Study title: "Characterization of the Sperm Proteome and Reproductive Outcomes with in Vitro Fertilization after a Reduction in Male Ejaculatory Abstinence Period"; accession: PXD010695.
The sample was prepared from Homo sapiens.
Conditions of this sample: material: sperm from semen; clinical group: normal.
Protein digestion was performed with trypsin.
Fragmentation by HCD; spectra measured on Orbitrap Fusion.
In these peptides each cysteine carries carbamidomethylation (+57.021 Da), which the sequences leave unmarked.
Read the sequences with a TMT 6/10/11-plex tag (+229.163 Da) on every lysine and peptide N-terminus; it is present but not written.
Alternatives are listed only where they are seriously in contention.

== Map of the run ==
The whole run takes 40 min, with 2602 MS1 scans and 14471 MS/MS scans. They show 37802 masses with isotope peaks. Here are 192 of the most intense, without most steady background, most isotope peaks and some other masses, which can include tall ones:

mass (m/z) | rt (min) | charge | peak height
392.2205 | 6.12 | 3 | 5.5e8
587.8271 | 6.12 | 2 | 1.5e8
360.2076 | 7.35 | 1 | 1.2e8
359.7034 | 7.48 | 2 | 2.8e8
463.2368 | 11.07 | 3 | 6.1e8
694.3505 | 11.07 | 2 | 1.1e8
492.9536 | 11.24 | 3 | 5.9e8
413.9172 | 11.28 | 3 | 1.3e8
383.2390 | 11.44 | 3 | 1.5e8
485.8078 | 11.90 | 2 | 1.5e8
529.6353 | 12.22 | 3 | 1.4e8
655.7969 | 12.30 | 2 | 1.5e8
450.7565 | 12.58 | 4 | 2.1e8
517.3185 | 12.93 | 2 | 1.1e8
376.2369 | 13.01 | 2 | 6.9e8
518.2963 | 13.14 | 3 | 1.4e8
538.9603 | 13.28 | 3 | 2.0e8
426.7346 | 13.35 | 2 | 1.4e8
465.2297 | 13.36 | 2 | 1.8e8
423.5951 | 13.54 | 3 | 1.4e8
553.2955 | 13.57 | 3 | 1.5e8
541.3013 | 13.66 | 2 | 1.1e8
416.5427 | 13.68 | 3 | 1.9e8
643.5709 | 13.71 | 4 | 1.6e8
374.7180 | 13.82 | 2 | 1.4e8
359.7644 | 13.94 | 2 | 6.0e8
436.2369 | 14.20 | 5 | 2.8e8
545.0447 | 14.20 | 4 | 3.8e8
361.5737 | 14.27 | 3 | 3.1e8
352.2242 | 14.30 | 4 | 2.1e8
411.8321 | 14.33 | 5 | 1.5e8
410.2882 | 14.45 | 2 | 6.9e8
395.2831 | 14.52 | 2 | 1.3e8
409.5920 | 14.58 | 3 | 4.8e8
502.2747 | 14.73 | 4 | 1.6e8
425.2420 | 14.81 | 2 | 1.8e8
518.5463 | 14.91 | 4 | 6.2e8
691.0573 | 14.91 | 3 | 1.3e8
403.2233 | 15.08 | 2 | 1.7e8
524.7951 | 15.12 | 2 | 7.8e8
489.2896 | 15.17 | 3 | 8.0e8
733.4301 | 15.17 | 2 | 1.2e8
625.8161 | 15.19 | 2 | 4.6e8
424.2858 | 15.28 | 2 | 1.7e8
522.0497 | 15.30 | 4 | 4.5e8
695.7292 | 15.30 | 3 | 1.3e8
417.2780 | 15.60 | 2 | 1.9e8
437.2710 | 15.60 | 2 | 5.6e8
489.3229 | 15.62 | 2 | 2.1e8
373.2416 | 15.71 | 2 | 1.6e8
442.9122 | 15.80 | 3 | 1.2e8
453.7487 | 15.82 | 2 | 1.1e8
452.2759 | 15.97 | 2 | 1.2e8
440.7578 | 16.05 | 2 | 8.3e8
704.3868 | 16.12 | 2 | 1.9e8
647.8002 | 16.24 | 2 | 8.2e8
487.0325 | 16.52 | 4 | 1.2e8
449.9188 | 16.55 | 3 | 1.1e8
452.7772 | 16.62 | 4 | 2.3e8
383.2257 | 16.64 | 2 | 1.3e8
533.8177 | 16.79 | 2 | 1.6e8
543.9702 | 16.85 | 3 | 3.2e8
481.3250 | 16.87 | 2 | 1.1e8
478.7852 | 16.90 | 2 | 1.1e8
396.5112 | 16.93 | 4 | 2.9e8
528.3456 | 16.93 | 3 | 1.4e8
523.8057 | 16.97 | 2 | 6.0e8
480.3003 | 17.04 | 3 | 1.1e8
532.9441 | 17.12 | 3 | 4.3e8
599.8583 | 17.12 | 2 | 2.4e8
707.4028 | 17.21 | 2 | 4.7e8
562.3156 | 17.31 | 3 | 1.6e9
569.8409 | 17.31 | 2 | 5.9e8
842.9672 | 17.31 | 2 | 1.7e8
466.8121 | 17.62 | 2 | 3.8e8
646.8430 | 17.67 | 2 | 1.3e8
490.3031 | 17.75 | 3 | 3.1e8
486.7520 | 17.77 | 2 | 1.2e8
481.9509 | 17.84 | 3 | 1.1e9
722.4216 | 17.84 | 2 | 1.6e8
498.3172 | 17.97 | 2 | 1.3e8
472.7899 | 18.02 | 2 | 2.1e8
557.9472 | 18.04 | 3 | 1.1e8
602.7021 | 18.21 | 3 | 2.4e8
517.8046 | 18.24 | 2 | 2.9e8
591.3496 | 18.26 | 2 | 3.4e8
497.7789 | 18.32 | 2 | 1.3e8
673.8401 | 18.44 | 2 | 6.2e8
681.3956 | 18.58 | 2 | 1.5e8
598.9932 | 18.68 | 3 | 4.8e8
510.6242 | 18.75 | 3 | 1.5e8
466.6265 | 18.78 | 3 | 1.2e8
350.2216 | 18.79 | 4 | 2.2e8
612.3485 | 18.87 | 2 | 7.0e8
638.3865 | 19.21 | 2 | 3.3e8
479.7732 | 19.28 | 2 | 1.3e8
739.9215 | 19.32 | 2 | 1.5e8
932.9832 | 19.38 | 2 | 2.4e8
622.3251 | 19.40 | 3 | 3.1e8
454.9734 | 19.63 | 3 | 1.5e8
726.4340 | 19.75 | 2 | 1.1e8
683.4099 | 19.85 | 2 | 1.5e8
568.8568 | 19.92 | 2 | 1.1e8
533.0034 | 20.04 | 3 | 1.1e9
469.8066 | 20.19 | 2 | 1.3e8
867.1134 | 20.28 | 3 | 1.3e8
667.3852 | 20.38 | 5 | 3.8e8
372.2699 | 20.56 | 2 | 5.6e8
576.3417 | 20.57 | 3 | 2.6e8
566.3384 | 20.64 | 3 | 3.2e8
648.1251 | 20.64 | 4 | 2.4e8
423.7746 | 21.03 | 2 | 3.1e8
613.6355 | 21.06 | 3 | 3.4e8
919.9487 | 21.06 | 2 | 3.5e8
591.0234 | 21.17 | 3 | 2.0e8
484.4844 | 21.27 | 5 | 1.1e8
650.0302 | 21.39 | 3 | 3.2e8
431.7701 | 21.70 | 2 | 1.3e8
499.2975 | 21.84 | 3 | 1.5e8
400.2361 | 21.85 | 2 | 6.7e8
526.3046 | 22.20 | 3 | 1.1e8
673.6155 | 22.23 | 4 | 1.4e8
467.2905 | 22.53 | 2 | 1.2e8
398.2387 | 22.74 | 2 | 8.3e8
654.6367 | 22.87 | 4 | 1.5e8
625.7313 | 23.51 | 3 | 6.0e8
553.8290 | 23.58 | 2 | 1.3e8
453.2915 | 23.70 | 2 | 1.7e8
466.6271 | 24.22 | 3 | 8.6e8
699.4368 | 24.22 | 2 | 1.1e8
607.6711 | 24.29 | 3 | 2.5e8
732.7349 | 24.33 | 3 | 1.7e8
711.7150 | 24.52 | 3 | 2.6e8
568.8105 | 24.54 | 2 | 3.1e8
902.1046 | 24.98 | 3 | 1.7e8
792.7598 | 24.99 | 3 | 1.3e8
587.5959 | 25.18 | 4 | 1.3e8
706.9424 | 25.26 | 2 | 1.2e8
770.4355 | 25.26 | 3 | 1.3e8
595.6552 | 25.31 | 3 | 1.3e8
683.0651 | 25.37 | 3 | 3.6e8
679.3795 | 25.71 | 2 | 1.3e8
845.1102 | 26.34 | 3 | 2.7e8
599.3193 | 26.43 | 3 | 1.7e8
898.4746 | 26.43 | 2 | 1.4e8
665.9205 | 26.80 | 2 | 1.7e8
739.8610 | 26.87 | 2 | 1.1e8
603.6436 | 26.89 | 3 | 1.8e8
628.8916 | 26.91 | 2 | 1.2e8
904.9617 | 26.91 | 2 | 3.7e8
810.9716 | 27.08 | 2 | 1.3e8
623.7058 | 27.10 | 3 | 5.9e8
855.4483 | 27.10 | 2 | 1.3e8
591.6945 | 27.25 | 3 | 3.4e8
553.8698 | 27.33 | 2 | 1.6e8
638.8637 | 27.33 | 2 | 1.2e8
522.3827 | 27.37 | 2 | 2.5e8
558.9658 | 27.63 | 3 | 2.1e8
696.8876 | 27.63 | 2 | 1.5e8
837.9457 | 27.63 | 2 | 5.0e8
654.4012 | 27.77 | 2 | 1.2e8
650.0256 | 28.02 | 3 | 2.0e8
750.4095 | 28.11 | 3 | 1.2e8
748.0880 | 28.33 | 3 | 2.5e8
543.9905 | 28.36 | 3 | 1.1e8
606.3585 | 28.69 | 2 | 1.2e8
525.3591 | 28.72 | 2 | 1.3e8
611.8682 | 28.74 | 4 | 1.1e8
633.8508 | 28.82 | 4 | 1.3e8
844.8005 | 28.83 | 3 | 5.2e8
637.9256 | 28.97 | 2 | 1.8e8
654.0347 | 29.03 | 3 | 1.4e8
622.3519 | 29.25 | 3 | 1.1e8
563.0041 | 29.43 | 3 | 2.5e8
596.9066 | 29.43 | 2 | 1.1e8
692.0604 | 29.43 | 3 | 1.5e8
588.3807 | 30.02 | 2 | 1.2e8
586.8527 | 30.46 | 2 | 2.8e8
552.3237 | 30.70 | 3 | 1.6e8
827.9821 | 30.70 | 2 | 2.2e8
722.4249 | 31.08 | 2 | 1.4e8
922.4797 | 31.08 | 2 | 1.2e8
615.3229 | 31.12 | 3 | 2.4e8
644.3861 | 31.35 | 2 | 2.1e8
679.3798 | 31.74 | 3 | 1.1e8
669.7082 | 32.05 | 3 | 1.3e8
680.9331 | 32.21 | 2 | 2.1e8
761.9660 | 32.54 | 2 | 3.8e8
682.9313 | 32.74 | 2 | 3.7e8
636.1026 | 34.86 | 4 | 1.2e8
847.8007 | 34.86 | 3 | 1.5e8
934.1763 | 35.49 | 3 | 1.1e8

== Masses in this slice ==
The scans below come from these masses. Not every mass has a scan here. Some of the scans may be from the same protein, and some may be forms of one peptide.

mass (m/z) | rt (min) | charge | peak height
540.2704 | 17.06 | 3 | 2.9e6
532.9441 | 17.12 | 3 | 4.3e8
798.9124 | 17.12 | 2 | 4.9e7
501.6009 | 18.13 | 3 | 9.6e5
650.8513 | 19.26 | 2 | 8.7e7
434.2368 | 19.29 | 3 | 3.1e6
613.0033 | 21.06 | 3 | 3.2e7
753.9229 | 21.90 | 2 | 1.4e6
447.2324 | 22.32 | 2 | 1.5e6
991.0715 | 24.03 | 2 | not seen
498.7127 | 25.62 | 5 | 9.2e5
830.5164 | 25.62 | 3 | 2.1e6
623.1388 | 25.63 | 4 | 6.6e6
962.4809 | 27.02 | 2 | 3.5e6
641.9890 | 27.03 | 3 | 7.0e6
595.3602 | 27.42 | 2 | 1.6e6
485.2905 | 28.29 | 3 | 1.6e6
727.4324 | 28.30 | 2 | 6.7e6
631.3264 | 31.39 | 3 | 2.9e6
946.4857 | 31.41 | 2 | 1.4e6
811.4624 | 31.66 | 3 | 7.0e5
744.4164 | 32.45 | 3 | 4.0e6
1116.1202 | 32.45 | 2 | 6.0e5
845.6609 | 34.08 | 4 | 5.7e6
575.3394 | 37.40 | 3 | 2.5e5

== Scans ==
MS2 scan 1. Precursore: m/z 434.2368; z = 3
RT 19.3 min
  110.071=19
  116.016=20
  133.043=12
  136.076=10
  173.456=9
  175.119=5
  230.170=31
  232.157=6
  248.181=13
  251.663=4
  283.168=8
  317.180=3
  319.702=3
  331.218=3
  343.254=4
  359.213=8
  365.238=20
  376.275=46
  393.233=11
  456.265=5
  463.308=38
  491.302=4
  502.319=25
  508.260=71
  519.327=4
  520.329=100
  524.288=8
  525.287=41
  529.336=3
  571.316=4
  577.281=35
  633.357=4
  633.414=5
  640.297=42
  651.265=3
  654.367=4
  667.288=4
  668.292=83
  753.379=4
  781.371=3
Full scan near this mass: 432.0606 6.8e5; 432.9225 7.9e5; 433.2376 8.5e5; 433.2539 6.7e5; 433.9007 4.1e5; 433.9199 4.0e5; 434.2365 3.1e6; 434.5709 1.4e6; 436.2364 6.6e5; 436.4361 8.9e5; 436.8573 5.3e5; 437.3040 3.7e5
Peak labels: 376.28 y1, 463.31 y2, 232.16 y2 2+, 520.33 y3, 633.41 y4, 393.23 b1, 508.26 b2, 668.29 b3, 781.37 b4, 502.32 y3-H2O, 251.66 y3-H2O 2+, 365.24 a1, 640.30 a3, 753.38 a4, 133.04 immonium C(cam), 136.08 immonium Y, 230.17 cleaved tag
ID: YDCLGSK (prob. 99%)
Protein: Outer dense fiber protein 1 (ODF1, Q14990)

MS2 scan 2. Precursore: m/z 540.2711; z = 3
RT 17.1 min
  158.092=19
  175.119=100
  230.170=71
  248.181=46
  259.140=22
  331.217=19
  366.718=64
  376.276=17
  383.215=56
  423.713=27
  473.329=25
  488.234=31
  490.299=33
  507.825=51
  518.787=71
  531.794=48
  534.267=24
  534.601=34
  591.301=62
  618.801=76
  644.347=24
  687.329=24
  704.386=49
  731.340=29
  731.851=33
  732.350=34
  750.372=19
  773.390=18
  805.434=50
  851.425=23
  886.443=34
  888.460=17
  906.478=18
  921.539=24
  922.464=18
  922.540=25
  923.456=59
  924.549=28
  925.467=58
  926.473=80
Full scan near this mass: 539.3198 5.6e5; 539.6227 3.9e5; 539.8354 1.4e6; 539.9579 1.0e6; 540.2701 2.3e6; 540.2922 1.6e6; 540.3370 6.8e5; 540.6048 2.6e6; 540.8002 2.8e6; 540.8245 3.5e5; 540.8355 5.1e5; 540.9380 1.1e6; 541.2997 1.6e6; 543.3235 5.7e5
Peak labels: none
ID: none found

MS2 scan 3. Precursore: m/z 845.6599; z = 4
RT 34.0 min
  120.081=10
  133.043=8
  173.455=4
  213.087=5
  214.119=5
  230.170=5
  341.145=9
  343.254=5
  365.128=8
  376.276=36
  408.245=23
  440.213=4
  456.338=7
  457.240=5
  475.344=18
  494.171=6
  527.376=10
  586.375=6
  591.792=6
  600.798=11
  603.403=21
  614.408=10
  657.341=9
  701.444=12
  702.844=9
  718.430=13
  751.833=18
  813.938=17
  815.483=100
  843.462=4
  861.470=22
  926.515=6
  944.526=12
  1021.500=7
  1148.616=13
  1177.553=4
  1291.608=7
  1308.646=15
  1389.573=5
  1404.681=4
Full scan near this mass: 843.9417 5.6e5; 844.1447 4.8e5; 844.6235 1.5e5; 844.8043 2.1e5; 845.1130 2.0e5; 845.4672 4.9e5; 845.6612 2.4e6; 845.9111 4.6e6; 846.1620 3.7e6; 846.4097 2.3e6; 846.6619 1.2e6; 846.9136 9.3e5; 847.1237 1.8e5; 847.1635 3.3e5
Peak labels: 376.28 y1, 475.34 y2, 603.40 y3, 718.43 y4, 815.48 y5, 408.25 y5 2+, 944.53 y6, 1148.62 y8, 1308.65 y9, 343.25 b1, 456.34 b2, 527.38 b3, 614.41 b4, 701.44 b5, 861.47 b6, 1021.50 b7, 1389.57 b10, 586.38 y3-NH3, 926.52 y6-H2O, 843.46 b6-H2O, 1177.55 b9-H3PO4, 1291.61 b10-H3PO4, 1404.68 b11-H3PO4, 213.09 int. PD, 214.12 int. VN, 341.15 int. PDQ, 365.13 int. CGF, 440.21 int. PDQV, 494.17 int. CGFE, 120.08 immonium F, 133.04 immonium C(cam), 230.17 cleaved tag
ID: ILASSCCSS(+79.97)NILGSVNVCGFEPDQVK (prob. 50%) / ILASSCCS(+79.97)SNILGSVNVCGFEPDQVK (prob. 50%)
Protein: Outer dense fiber protein 1 (ODF1, Q14990)

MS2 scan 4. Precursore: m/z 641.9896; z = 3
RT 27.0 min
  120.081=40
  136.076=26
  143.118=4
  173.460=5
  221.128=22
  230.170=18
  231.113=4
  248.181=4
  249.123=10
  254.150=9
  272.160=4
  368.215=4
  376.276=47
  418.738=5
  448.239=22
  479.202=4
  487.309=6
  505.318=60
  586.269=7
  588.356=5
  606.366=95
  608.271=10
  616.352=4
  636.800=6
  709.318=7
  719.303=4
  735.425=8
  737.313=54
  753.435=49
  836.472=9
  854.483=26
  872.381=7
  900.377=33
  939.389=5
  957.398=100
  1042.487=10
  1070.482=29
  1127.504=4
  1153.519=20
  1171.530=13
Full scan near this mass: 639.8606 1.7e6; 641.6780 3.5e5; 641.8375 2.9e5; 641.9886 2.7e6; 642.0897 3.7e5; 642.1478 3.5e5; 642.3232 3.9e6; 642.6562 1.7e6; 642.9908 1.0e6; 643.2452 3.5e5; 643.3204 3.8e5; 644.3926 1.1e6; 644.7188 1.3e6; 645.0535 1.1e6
Peak labels: 376.28 y1, 505.32 y2, 606.37 y3, 753.44 y4, 854.48 y5, 448.24 b1, 608.27 b2, 737.31 b3, 900.38 b4, 957.40 b5, 1070.48 b6, 1171.53 b7, 487.31 y2-H2O, 588.36 y3-H2O, 735.43 y4-H2O, 368.22 y4-H2O 2+, 836.47 y5-H2O, 418.74 y5-H2O 2+, 719.30 b3-H2O, 939.39 b5-H2O, 1153.52 b7-H2O, 709.32 a3, 872.38 a4, 1042.49 a6, 221.13 int. TF-CO, 231.11 int. TF-H2O, 249.12 int. TF, 254.15 int. GLT-H2O, 272.16 int. GLT, 120.08 immonium F, 136.08 immonium Y, 230.17 cleaved tag
ID: W(+31.99)CEYGLTFTEK (prob. 90%)
Protein: Non-selective voltage-gated ion channel VDAC2 (VDAC2, P45880)

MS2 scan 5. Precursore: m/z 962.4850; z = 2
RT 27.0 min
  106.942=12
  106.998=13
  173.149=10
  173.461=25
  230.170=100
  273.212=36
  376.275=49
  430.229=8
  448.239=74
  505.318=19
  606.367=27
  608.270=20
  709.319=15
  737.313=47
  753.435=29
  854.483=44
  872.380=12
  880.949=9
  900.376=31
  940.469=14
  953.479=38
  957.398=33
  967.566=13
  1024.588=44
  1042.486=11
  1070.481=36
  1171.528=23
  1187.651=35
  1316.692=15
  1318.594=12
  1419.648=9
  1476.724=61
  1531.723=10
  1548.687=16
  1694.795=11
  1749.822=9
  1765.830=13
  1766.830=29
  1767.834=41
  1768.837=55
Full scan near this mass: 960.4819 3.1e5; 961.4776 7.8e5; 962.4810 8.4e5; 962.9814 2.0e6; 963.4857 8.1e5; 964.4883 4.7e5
The same neutral mass as scan 4, in a different charge state and at about the same time. The peaks in common include scan 4's b5, b6, b7, y1, y2, y3, y4 and y5.
Peak labels: 376.28 y1, 505.32 y2, 606.37 y3, 753.44 y4, 854.48 y5, 967.57 y6, 1024.59 y7, 1187.65 y8, 1316.69 y9, 1476.72 y10, 448.24 b1, 608.27 b2, 737.31 b3, 900.38 b4, 957.40 b5, 1070.48 b6, 1171.53 b7, 1318.59 b8, 1419.65 b9, 1548.69 b10, 709.32 a3, 872.38 a4, 1042.49 a6, 953.48 p-H2O 2+, 230.17 cleaved tag
ID: W(+31.99)CEYGLTFTEK (prob. 90%)
Protein: Non-selective voltage-gated ion channel VDAC2 (VDAC2, P45880)

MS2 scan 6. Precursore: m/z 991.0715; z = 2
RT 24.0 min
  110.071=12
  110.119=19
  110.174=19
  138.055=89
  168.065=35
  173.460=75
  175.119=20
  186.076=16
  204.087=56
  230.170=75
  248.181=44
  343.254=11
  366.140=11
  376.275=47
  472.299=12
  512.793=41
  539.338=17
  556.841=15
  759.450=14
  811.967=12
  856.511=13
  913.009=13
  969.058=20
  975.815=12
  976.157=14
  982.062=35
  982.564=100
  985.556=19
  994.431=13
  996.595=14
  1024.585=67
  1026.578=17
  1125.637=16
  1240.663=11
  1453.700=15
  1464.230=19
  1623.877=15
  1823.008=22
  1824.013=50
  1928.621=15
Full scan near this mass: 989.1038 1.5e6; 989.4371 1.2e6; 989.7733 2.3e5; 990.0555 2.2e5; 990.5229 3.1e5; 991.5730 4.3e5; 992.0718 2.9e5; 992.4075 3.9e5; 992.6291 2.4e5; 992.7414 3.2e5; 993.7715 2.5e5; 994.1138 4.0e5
Peak labels: 376.28 y1, 539.34 y2, 996.60 y7, 1125.64 y8, 1240.66 y9, 811.97 y12 2+, 472.30 b2, 856.51 b5, 985.56 b6, 512.79 b7-H2O 2+, 982.06 p-H2O 2+, 982.56 p-NH3 2+, 230.17 cleaved tag
ID: ELIRDEGVTSLYK (prob. 99%)
Protein: Mitochondrial carnitine/acylcarnitine carrier protein (SLC25A20, O43772)

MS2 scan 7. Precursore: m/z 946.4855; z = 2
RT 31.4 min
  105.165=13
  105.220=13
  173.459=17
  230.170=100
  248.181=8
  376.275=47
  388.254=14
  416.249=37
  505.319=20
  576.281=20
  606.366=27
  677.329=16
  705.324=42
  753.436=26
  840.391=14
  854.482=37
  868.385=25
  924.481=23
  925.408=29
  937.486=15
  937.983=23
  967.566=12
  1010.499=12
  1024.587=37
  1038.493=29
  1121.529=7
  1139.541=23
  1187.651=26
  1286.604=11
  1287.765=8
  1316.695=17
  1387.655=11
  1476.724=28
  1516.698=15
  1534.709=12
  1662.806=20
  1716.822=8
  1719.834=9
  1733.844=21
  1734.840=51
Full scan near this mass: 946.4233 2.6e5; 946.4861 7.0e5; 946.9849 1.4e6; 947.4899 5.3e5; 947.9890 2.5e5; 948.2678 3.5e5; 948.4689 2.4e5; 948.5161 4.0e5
Compared with scan 4, this peptide measures about 31.99 Da lighter. The peaks in common include that scan's y1, y2, y3, y4 and y5. Shifted by that mass: that scan's b1 to 416.25, b2 to 576.28, b3 to 705.32, b4 to 868.39, b5 to 925.41.
Peak labels: 376.28 y1, 505.32 y2, 606.37 y3, 753.44 y4, 854.48 y5, 967.57 y6, 1024.59 y7, 1187.65 y8, 1316.70 y9, 1476.72 y10, 416.25 b1, 576.28 b2, 705.32 b3, 868.39 b4, 925.41 b5, 1038.49 b6, 1139.54 b7, 1286.60 b8, 1387.66 b9, 1516.70 b10, 1121.53 b7-H2O, 388.25 a1, 677.33 a3, 840.39 a4, 1010.50 a6, 937.49 p-H2O 2+, 230.17 cleaved tag, 937.98 p-H2O 2+ M+1
ID: WCEYGLTFTEK (prob. 99%)
Protein: Non-selective voltage-gated ion channel VDAC2 (VDAC2, P45880)

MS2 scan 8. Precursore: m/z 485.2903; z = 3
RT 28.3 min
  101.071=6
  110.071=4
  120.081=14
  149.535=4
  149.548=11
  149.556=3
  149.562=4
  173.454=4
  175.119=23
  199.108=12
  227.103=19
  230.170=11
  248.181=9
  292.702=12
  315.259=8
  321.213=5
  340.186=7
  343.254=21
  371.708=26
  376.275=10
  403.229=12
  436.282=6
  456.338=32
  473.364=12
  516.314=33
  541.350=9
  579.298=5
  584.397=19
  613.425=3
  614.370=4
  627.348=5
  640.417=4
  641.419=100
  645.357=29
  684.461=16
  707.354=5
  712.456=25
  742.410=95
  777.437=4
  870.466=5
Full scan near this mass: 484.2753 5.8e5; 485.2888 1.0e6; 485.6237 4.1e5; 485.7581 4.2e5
Peak labels: 175.12 y1, 403.23 y3, 516.31 y4, 645.36 y5, 742.41 y6, 371.71 y6 2+, 870.47 y8, 343.25 b1, 456.34 b2, 584.40 b3, 641.42 b4, 712.46 b5, 627.35 y5-H2O, 315.26 a1, 613.43 a4, 684.46 a5, 199.11 int. PE-CO, 227.10 int. PE, 340.19 int. PEI, 101.07 immonium Q, 230.17 cleaved tag
ID: ILQGAPEILDR (prob. 99%)
Protein: Exopolyphosphatase PRUNE1 (PRUNE1, Q86TP1)

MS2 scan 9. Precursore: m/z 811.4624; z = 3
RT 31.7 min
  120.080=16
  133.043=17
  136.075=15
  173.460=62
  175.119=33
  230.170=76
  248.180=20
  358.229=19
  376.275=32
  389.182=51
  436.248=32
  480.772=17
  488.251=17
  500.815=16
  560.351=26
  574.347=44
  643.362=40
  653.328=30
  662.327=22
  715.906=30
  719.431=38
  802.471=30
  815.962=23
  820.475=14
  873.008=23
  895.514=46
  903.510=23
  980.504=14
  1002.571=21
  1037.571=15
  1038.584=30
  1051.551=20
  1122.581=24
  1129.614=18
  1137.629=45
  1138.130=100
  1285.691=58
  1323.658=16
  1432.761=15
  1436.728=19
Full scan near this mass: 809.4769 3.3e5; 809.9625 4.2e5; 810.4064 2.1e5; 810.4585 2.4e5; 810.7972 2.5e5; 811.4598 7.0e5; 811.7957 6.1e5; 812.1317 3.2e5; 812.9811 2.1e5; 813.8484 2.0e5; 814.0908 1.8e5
Peak labels: 175.12 y1, 903.51 y8, 1002.57 y9, 1285.69 y12, 1432.76 y13, 895.51 y14 2+, 358.23 b1, 643.36 b4, 500.82 b5 2+, 574.35 b6 2+, 715.91 b9 2+, 815.96 b11 2+, 1037.57 b15 2+, 488.25 int. TLLC, 120.08 immonium F, 133.04 immonium C(cam), 230.17 cleaved tag
ID: QGLDKFPGEVTLLCGIAR (prob. 99%)
Protein: Tetratricopeptide repeat protein 8 (TTC8, Q8TAM2)

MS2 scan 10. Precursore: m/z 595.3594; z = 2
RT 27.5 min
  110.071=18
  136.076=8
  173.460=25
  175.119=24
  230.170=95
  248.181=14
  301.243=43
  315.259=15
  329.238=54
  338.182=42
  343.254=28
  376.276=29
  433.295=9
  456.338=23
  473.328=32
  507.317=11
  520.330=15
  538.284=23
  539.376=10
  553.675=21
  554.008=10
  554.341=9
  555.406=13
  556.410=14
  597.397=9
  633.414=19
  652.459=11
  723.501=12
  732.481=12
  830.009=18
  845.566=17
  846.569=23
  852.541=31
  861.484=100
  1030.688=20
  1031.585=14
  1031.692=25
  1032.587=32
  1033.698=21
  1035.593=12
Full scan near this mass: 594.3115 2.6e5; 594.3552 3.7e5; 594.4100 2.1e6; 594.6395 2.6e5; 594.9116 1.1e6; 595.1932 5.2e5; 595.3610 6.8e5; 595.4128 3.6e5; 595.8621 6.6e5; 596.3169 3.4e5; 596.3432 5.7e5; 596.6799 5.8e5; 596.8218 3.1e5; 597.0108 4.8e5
Peak labels: 175.12 y1, 338.18 y2, 861.48 y7, 329.24 b1, 539.38 b3, 652.46 b4, 723.50 b5, 852.54 b6, 301.24 a1, 136.08 immonium Y, 230.17 cleaved tag
ID: VPLLAEYR (prob. 99%)
Protein: Coiled-coil domain-containing protein 22 (CCDC22, O60826)
Likely also present: ILVLSGK, 2+, precursor 594.41. Ions: 376.28 y1, 433.30 y2, 456.34 b2, 520.33 y3, 555.41 b3, 633.41 y4, 732.48 y5, 845.57 y6

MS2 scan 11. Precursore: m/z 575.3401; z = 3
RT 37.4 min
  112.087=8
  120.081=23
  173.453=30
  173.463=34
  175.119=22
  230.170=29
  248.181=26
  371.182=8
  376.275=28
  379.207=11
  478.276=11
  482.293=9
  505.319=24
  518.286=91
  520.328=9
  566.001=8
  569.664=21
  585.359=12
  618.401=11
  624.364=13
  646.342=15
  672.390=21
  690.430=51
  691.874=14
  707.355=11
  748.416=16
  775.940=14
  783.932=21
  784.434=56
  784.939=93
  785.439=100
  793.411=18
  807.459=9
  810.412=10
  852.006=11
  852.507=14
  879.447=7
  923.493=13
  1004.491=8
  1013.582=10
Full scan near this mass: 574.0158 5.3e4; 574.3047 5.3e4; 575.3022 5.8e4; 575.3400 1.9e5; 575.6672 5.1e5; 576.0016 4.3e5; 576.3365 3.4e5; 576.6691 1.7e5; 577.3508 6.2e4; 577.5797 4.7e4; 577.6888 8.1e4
Peak labels: 376.28 y1, 505.32 y2, 618.40 y3, 646.34 b4, 793.41 b5, 569.66 p-NH3 3+, 120.08 immonium F, 230.17 cleaved tag
ID: DMGLFLSLIEK (prob. 80%)
Protein: Outer dynein arm-docking complex subunit 1 (ODAD1, Q96M63), if the peptide is right

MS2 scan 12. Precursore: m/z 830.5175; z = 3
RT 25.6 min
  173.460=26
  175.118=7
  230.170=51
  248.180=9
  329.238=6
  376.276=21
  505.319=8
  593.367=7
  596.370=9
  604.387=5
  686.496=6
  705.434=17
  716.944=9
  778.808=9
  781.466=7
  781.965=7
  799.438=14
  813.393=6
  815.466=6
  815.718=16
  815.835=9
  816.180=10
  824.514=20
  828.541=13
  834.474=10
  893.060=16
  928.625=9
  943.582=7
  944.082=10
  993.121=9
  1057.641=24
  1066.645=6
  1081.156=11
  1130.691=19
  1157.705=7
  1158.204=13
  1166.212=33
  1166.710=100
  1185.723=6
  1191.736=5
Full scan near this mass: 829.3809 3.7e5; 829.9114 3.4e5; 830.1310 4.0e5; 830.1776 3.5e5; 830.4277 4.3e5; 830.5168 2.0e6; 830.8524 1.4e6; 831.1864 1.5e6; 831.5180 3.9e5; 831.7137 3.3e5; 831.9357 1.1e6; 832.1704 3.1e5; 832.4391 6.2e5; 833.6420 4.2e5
Peak labels: 376.28 y1, 505.32 y2, 604.39 y3, 705.43 y4, 834.47 y5, 1191.74 y6, 596.37 y6 2+, 716.94 y8 2+, 781.47 y9 2+, 1081.16 y12 2+, 329.24 b1, 686.50 b2, 928.63 b4, 1185.72 b6, 593.37 b6 2+, 828.54 b8 2+, 893.06 b9 2+, 943.58 b10 2+, 993.12 b11 2+, 1057.64 b12 2+, 824.51 p-H2O 3+, 230.17 cleaved tag, 781.97 y9 2+ M+1, 944.08 b10 2+ M+1
ID: VKLEEQLKETVEK (prob. 99%)
Protein: GrpE protein homolog 1, mitochondrial (GRPEL1, Q9HAV7)

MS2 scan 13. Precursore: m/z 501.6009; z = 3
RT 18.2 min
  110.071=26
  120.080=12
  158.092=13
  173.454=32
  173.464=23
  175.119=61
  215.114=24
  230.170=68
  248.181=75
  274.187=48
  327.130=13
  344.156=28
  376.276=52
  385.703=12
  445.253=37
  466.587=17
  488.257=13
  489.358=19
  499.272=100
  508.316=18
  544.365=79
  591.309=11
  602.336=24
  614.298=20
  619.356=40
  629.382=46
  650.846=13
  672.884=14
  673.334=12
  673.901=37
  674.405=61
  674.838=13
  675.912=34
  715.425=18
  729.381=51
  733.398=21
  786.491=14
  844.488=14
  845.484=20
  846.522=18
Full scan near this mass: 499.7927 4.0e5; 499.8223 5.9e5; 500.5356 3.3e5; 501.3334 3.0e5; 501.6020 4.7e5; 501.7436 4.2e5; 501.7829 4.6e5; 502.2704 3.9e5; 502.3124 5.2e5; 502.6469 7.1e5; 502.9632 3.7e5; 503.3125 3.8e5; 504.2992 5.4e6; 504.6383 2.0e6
Peak labels: 175.12 y1, 619.36 y5, 733.40 y6, 445.25 y7 2+, 499.27 b3, 614.30 b4, 385.70 b5 2+, 591.31 b9 2+, 158.09 y1-NH3, 602.34 y5-NH3, 120.08 immonium F, 230.17 cleaved tag
ID: GPDDRNPISFR (prob. 99%)
Protein: Regulator of MON1-CCZ1 complex (RMC1, Q96DM3)

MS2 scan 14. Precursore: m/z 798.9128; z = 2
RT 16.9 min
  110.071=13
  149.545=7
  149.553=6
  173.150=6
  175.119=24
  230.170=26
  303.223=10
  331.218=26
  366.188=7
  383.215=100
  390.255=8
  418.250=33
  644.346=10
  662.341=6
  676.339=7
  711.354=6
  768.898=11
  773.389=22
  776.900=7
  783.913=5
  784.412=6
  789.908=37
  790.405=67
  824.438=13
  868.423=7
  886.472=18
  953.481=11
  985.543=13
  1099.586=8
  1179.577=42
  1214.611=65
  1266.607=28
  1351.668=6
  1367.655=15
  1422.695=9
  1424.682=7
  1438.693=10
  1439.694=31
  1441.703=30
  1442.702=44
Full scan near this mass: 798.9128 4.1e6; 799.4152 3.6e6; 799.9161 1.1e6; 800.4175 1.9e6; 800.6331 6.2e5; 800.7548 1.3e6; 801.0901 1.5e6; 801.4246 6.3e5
Peak labels: 175.12 y1, 383.22 y3, 711.35 y6, 824.44 y7, 953.48 y8, 1179.58 y10, 1266.61 y11, 331.22 b1, 418.25 b2, 644.35 b4, 773.39 b5, 886.47 b6, 985.54 b7, 1099.59 b8, 1214.61 b9, 1351.67 b10, 676.34 b10 2+, 1422.70 b11, 366.19 y3-NH3, 303.22 a1, 390.26 a2, 789.91 p-H2O 2+, 790.41 p-NH3 2+, 110.07 immonium H, 230.17 cleaved tag
ID: TSPEELVNDHAR (prob. 99%)
Protein: Sperm protein associated with the nucleus on the X chromosome C (SPANXC, Q9NY87) (or a close relative)

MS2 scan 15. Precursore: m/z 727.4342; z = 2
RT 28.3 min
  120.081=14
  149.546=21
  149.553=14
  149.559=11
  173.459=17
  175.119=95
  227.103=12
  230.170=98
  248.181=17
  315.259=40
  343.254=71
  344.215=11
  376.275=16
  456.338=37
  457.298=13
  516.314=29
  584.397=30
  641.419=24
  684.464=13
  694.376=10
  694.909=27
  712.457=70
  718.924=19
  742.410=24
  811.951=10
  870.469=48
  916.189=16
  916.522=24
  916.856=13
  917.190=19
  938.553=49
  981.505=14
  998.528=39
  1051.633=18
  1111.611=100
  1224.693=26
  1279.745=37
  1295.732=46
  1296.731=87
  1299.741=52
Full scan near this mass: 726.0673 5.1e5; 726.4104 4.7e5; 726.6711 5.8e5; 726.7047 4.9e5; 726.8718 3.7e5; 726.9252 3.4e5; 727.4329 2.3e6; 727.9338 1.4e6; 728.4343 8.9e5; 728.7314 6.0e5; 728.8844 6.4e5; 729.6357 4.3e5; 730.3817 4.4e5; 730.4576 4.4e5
The same neutral mass as scan 8, at another charge and at about the same time. Recurring here: that scan's b2, b3, b4, b5, y1, y4, y6 and y8.
Peak labels: 175.12 y1, 516.31 y4, 742.41 y6, 870.47 y8, 998.53 y9, 1111.61 y10, 343.25 b1, 456.34 b2, 584.40 b3, 641.42 b4, 712.46 b5, 938.55 b7, 1051.63 b8, 1279.75 b10, 981.51 y9-NH3, 315.26 a1, 684.46 a5, 718.92 p-NH3 2+, 227.10 int. PE, 230.17 cleaved tag
ID: ILQGAPEILDR (prob. 99%)
Protein: Exopolyphosphatase PRUNE1 (PRUNE1, Q86TP1)

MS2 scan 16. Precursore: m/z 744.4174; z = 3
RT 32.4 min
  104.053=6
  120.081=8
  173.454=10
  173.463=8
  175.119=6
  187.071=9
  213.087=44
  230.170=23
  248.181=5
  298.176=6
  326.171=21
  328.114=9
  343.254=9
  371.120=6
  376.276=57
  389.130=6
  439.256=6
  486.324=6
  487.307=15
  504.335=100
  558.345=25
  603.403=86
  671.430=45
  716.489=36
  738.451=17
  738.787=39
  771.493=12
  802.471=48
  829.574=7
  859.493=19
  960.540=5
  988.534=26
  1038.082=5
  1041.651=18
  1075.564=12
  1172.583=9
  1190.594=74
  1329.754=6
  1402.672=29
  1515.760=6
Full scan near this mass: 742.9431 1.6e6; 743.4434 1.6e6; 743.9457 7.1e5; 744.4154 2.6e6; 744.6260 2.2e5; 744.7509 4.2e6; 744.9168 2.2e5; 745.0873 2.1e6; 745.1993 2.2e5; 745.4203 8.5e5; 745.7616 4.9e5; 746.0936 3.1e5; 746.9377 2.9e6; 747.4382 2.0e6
Peak labels: 376.28 y1, 504.34 y2, 603.40 y3, 716.49 y4, 829.57 y5, 1041.65 y7, 343.25 b1, 558.35 b3, 671.43 b4, 802.47 b5, 859.49 b6, 988.53 b7, 1075.56 b8, 1190.59 b9, 1402.67 b11, 1515.76 b12, 486.32 y2-H2O, 487.31 y2-NH3, 1172.58 b9-H2O, 960.54 a7, 187.07 int. GE, 213.09 int. DP, 326.17 int. PDL, 328.11 int. DPD, 389.13 int. GESD, 439.26 int. PDLL, 104.05 immonium M, 230.17 cleaved tag
ID: LSQLMGESDPDLLVQK (prob. 99%)
Protein: Outer dynein arm-docking complex subunit 1 (ODAD1, Q96M63)

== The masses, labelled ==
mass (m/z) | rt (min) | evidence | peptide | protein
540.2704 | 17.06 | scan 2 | not assigned | -
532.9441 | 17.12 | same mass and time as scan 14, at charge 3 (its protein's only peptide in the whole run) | TSPEELVNDHAR | SPANXC (or a close relative) (rests on one peptide)
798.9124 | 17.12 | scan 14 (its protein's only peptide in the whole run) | TSPEELVNDHAR | SPANXC (or a close relative) (rests on one peptide)
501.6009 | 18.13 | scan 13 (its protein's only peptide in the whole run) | GPDDRNPISFR | RMC1 (rests on one peptide)
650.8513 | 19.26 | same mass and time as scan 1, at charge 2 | YDCLGSK | ODF1
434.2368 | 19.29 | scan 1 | YDCLGSK | ODF1
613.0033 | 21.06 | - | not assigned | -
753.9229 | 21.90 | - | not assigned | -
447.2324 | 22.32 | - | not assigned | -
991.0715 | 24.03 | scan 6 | ELIRDEGVTSLYK | SLC25A20
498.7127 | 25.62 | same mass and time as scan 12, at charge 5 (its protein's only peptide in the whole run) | VKLEEQLKETVEK | GRPEL1 (rests on one peptide)
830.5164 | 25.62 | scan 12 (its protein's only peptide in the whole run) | VKLEEQLKETVEK | GRPEL1 (rests on one peptide)
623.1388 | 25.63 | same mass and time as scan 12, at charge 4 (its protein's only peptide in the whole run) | VKLEEQLKETVEK | GRPEL1 (rests on one peptide)
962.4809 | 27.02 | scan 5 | W(+31.99)CEYGLTFTEK | VDAC2
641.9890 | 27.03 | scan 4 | W(+31.99)CEYGLTFTEK | VDAC2
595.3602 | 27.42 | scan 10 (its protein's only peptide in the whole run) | VPLLAEYR | CCDC22 (rests on one peptide)
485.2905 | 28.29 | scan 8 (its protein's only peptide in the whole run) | ILQGAPEILDR | PRUNE1 (rests on one peptide)
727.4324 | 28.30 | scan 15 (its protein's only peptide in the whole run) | ILQGAPEILDR | PRUNE1 (rests on one peptide)
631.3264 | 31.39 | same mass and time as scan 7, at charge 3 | WCEYGLTFTEK | VDAC2
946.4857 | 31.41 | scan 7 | WCEYGLTFTEK | VDAC2
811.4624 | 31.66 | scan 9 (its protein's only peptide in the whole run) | QGLDKFPGEVTLLCGIAR | TTC8 (rests on one peptide)
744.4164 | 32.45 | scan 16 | LSQLMGESDPDLLVQK | ODAD1
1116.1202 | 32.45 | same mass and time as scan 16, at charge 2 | LSQLMGESDPDLLVQK | ODAD1
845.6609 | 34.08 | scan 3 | ILASSCCSS(+79.97)NILGSVNVCGFEPDQVK (site uncertain) | ODF1
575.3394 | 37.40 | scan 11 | DMGLFLSLIEK (uncertain) | ODAD1, if the peptide is right

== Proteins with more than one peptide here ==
- Scans 1 and 3: 2 peptides of Outer dense fiber protein 1 (ODF1, Q14990). These scans cover residues 115-140 and 158-164 of its 250 residues.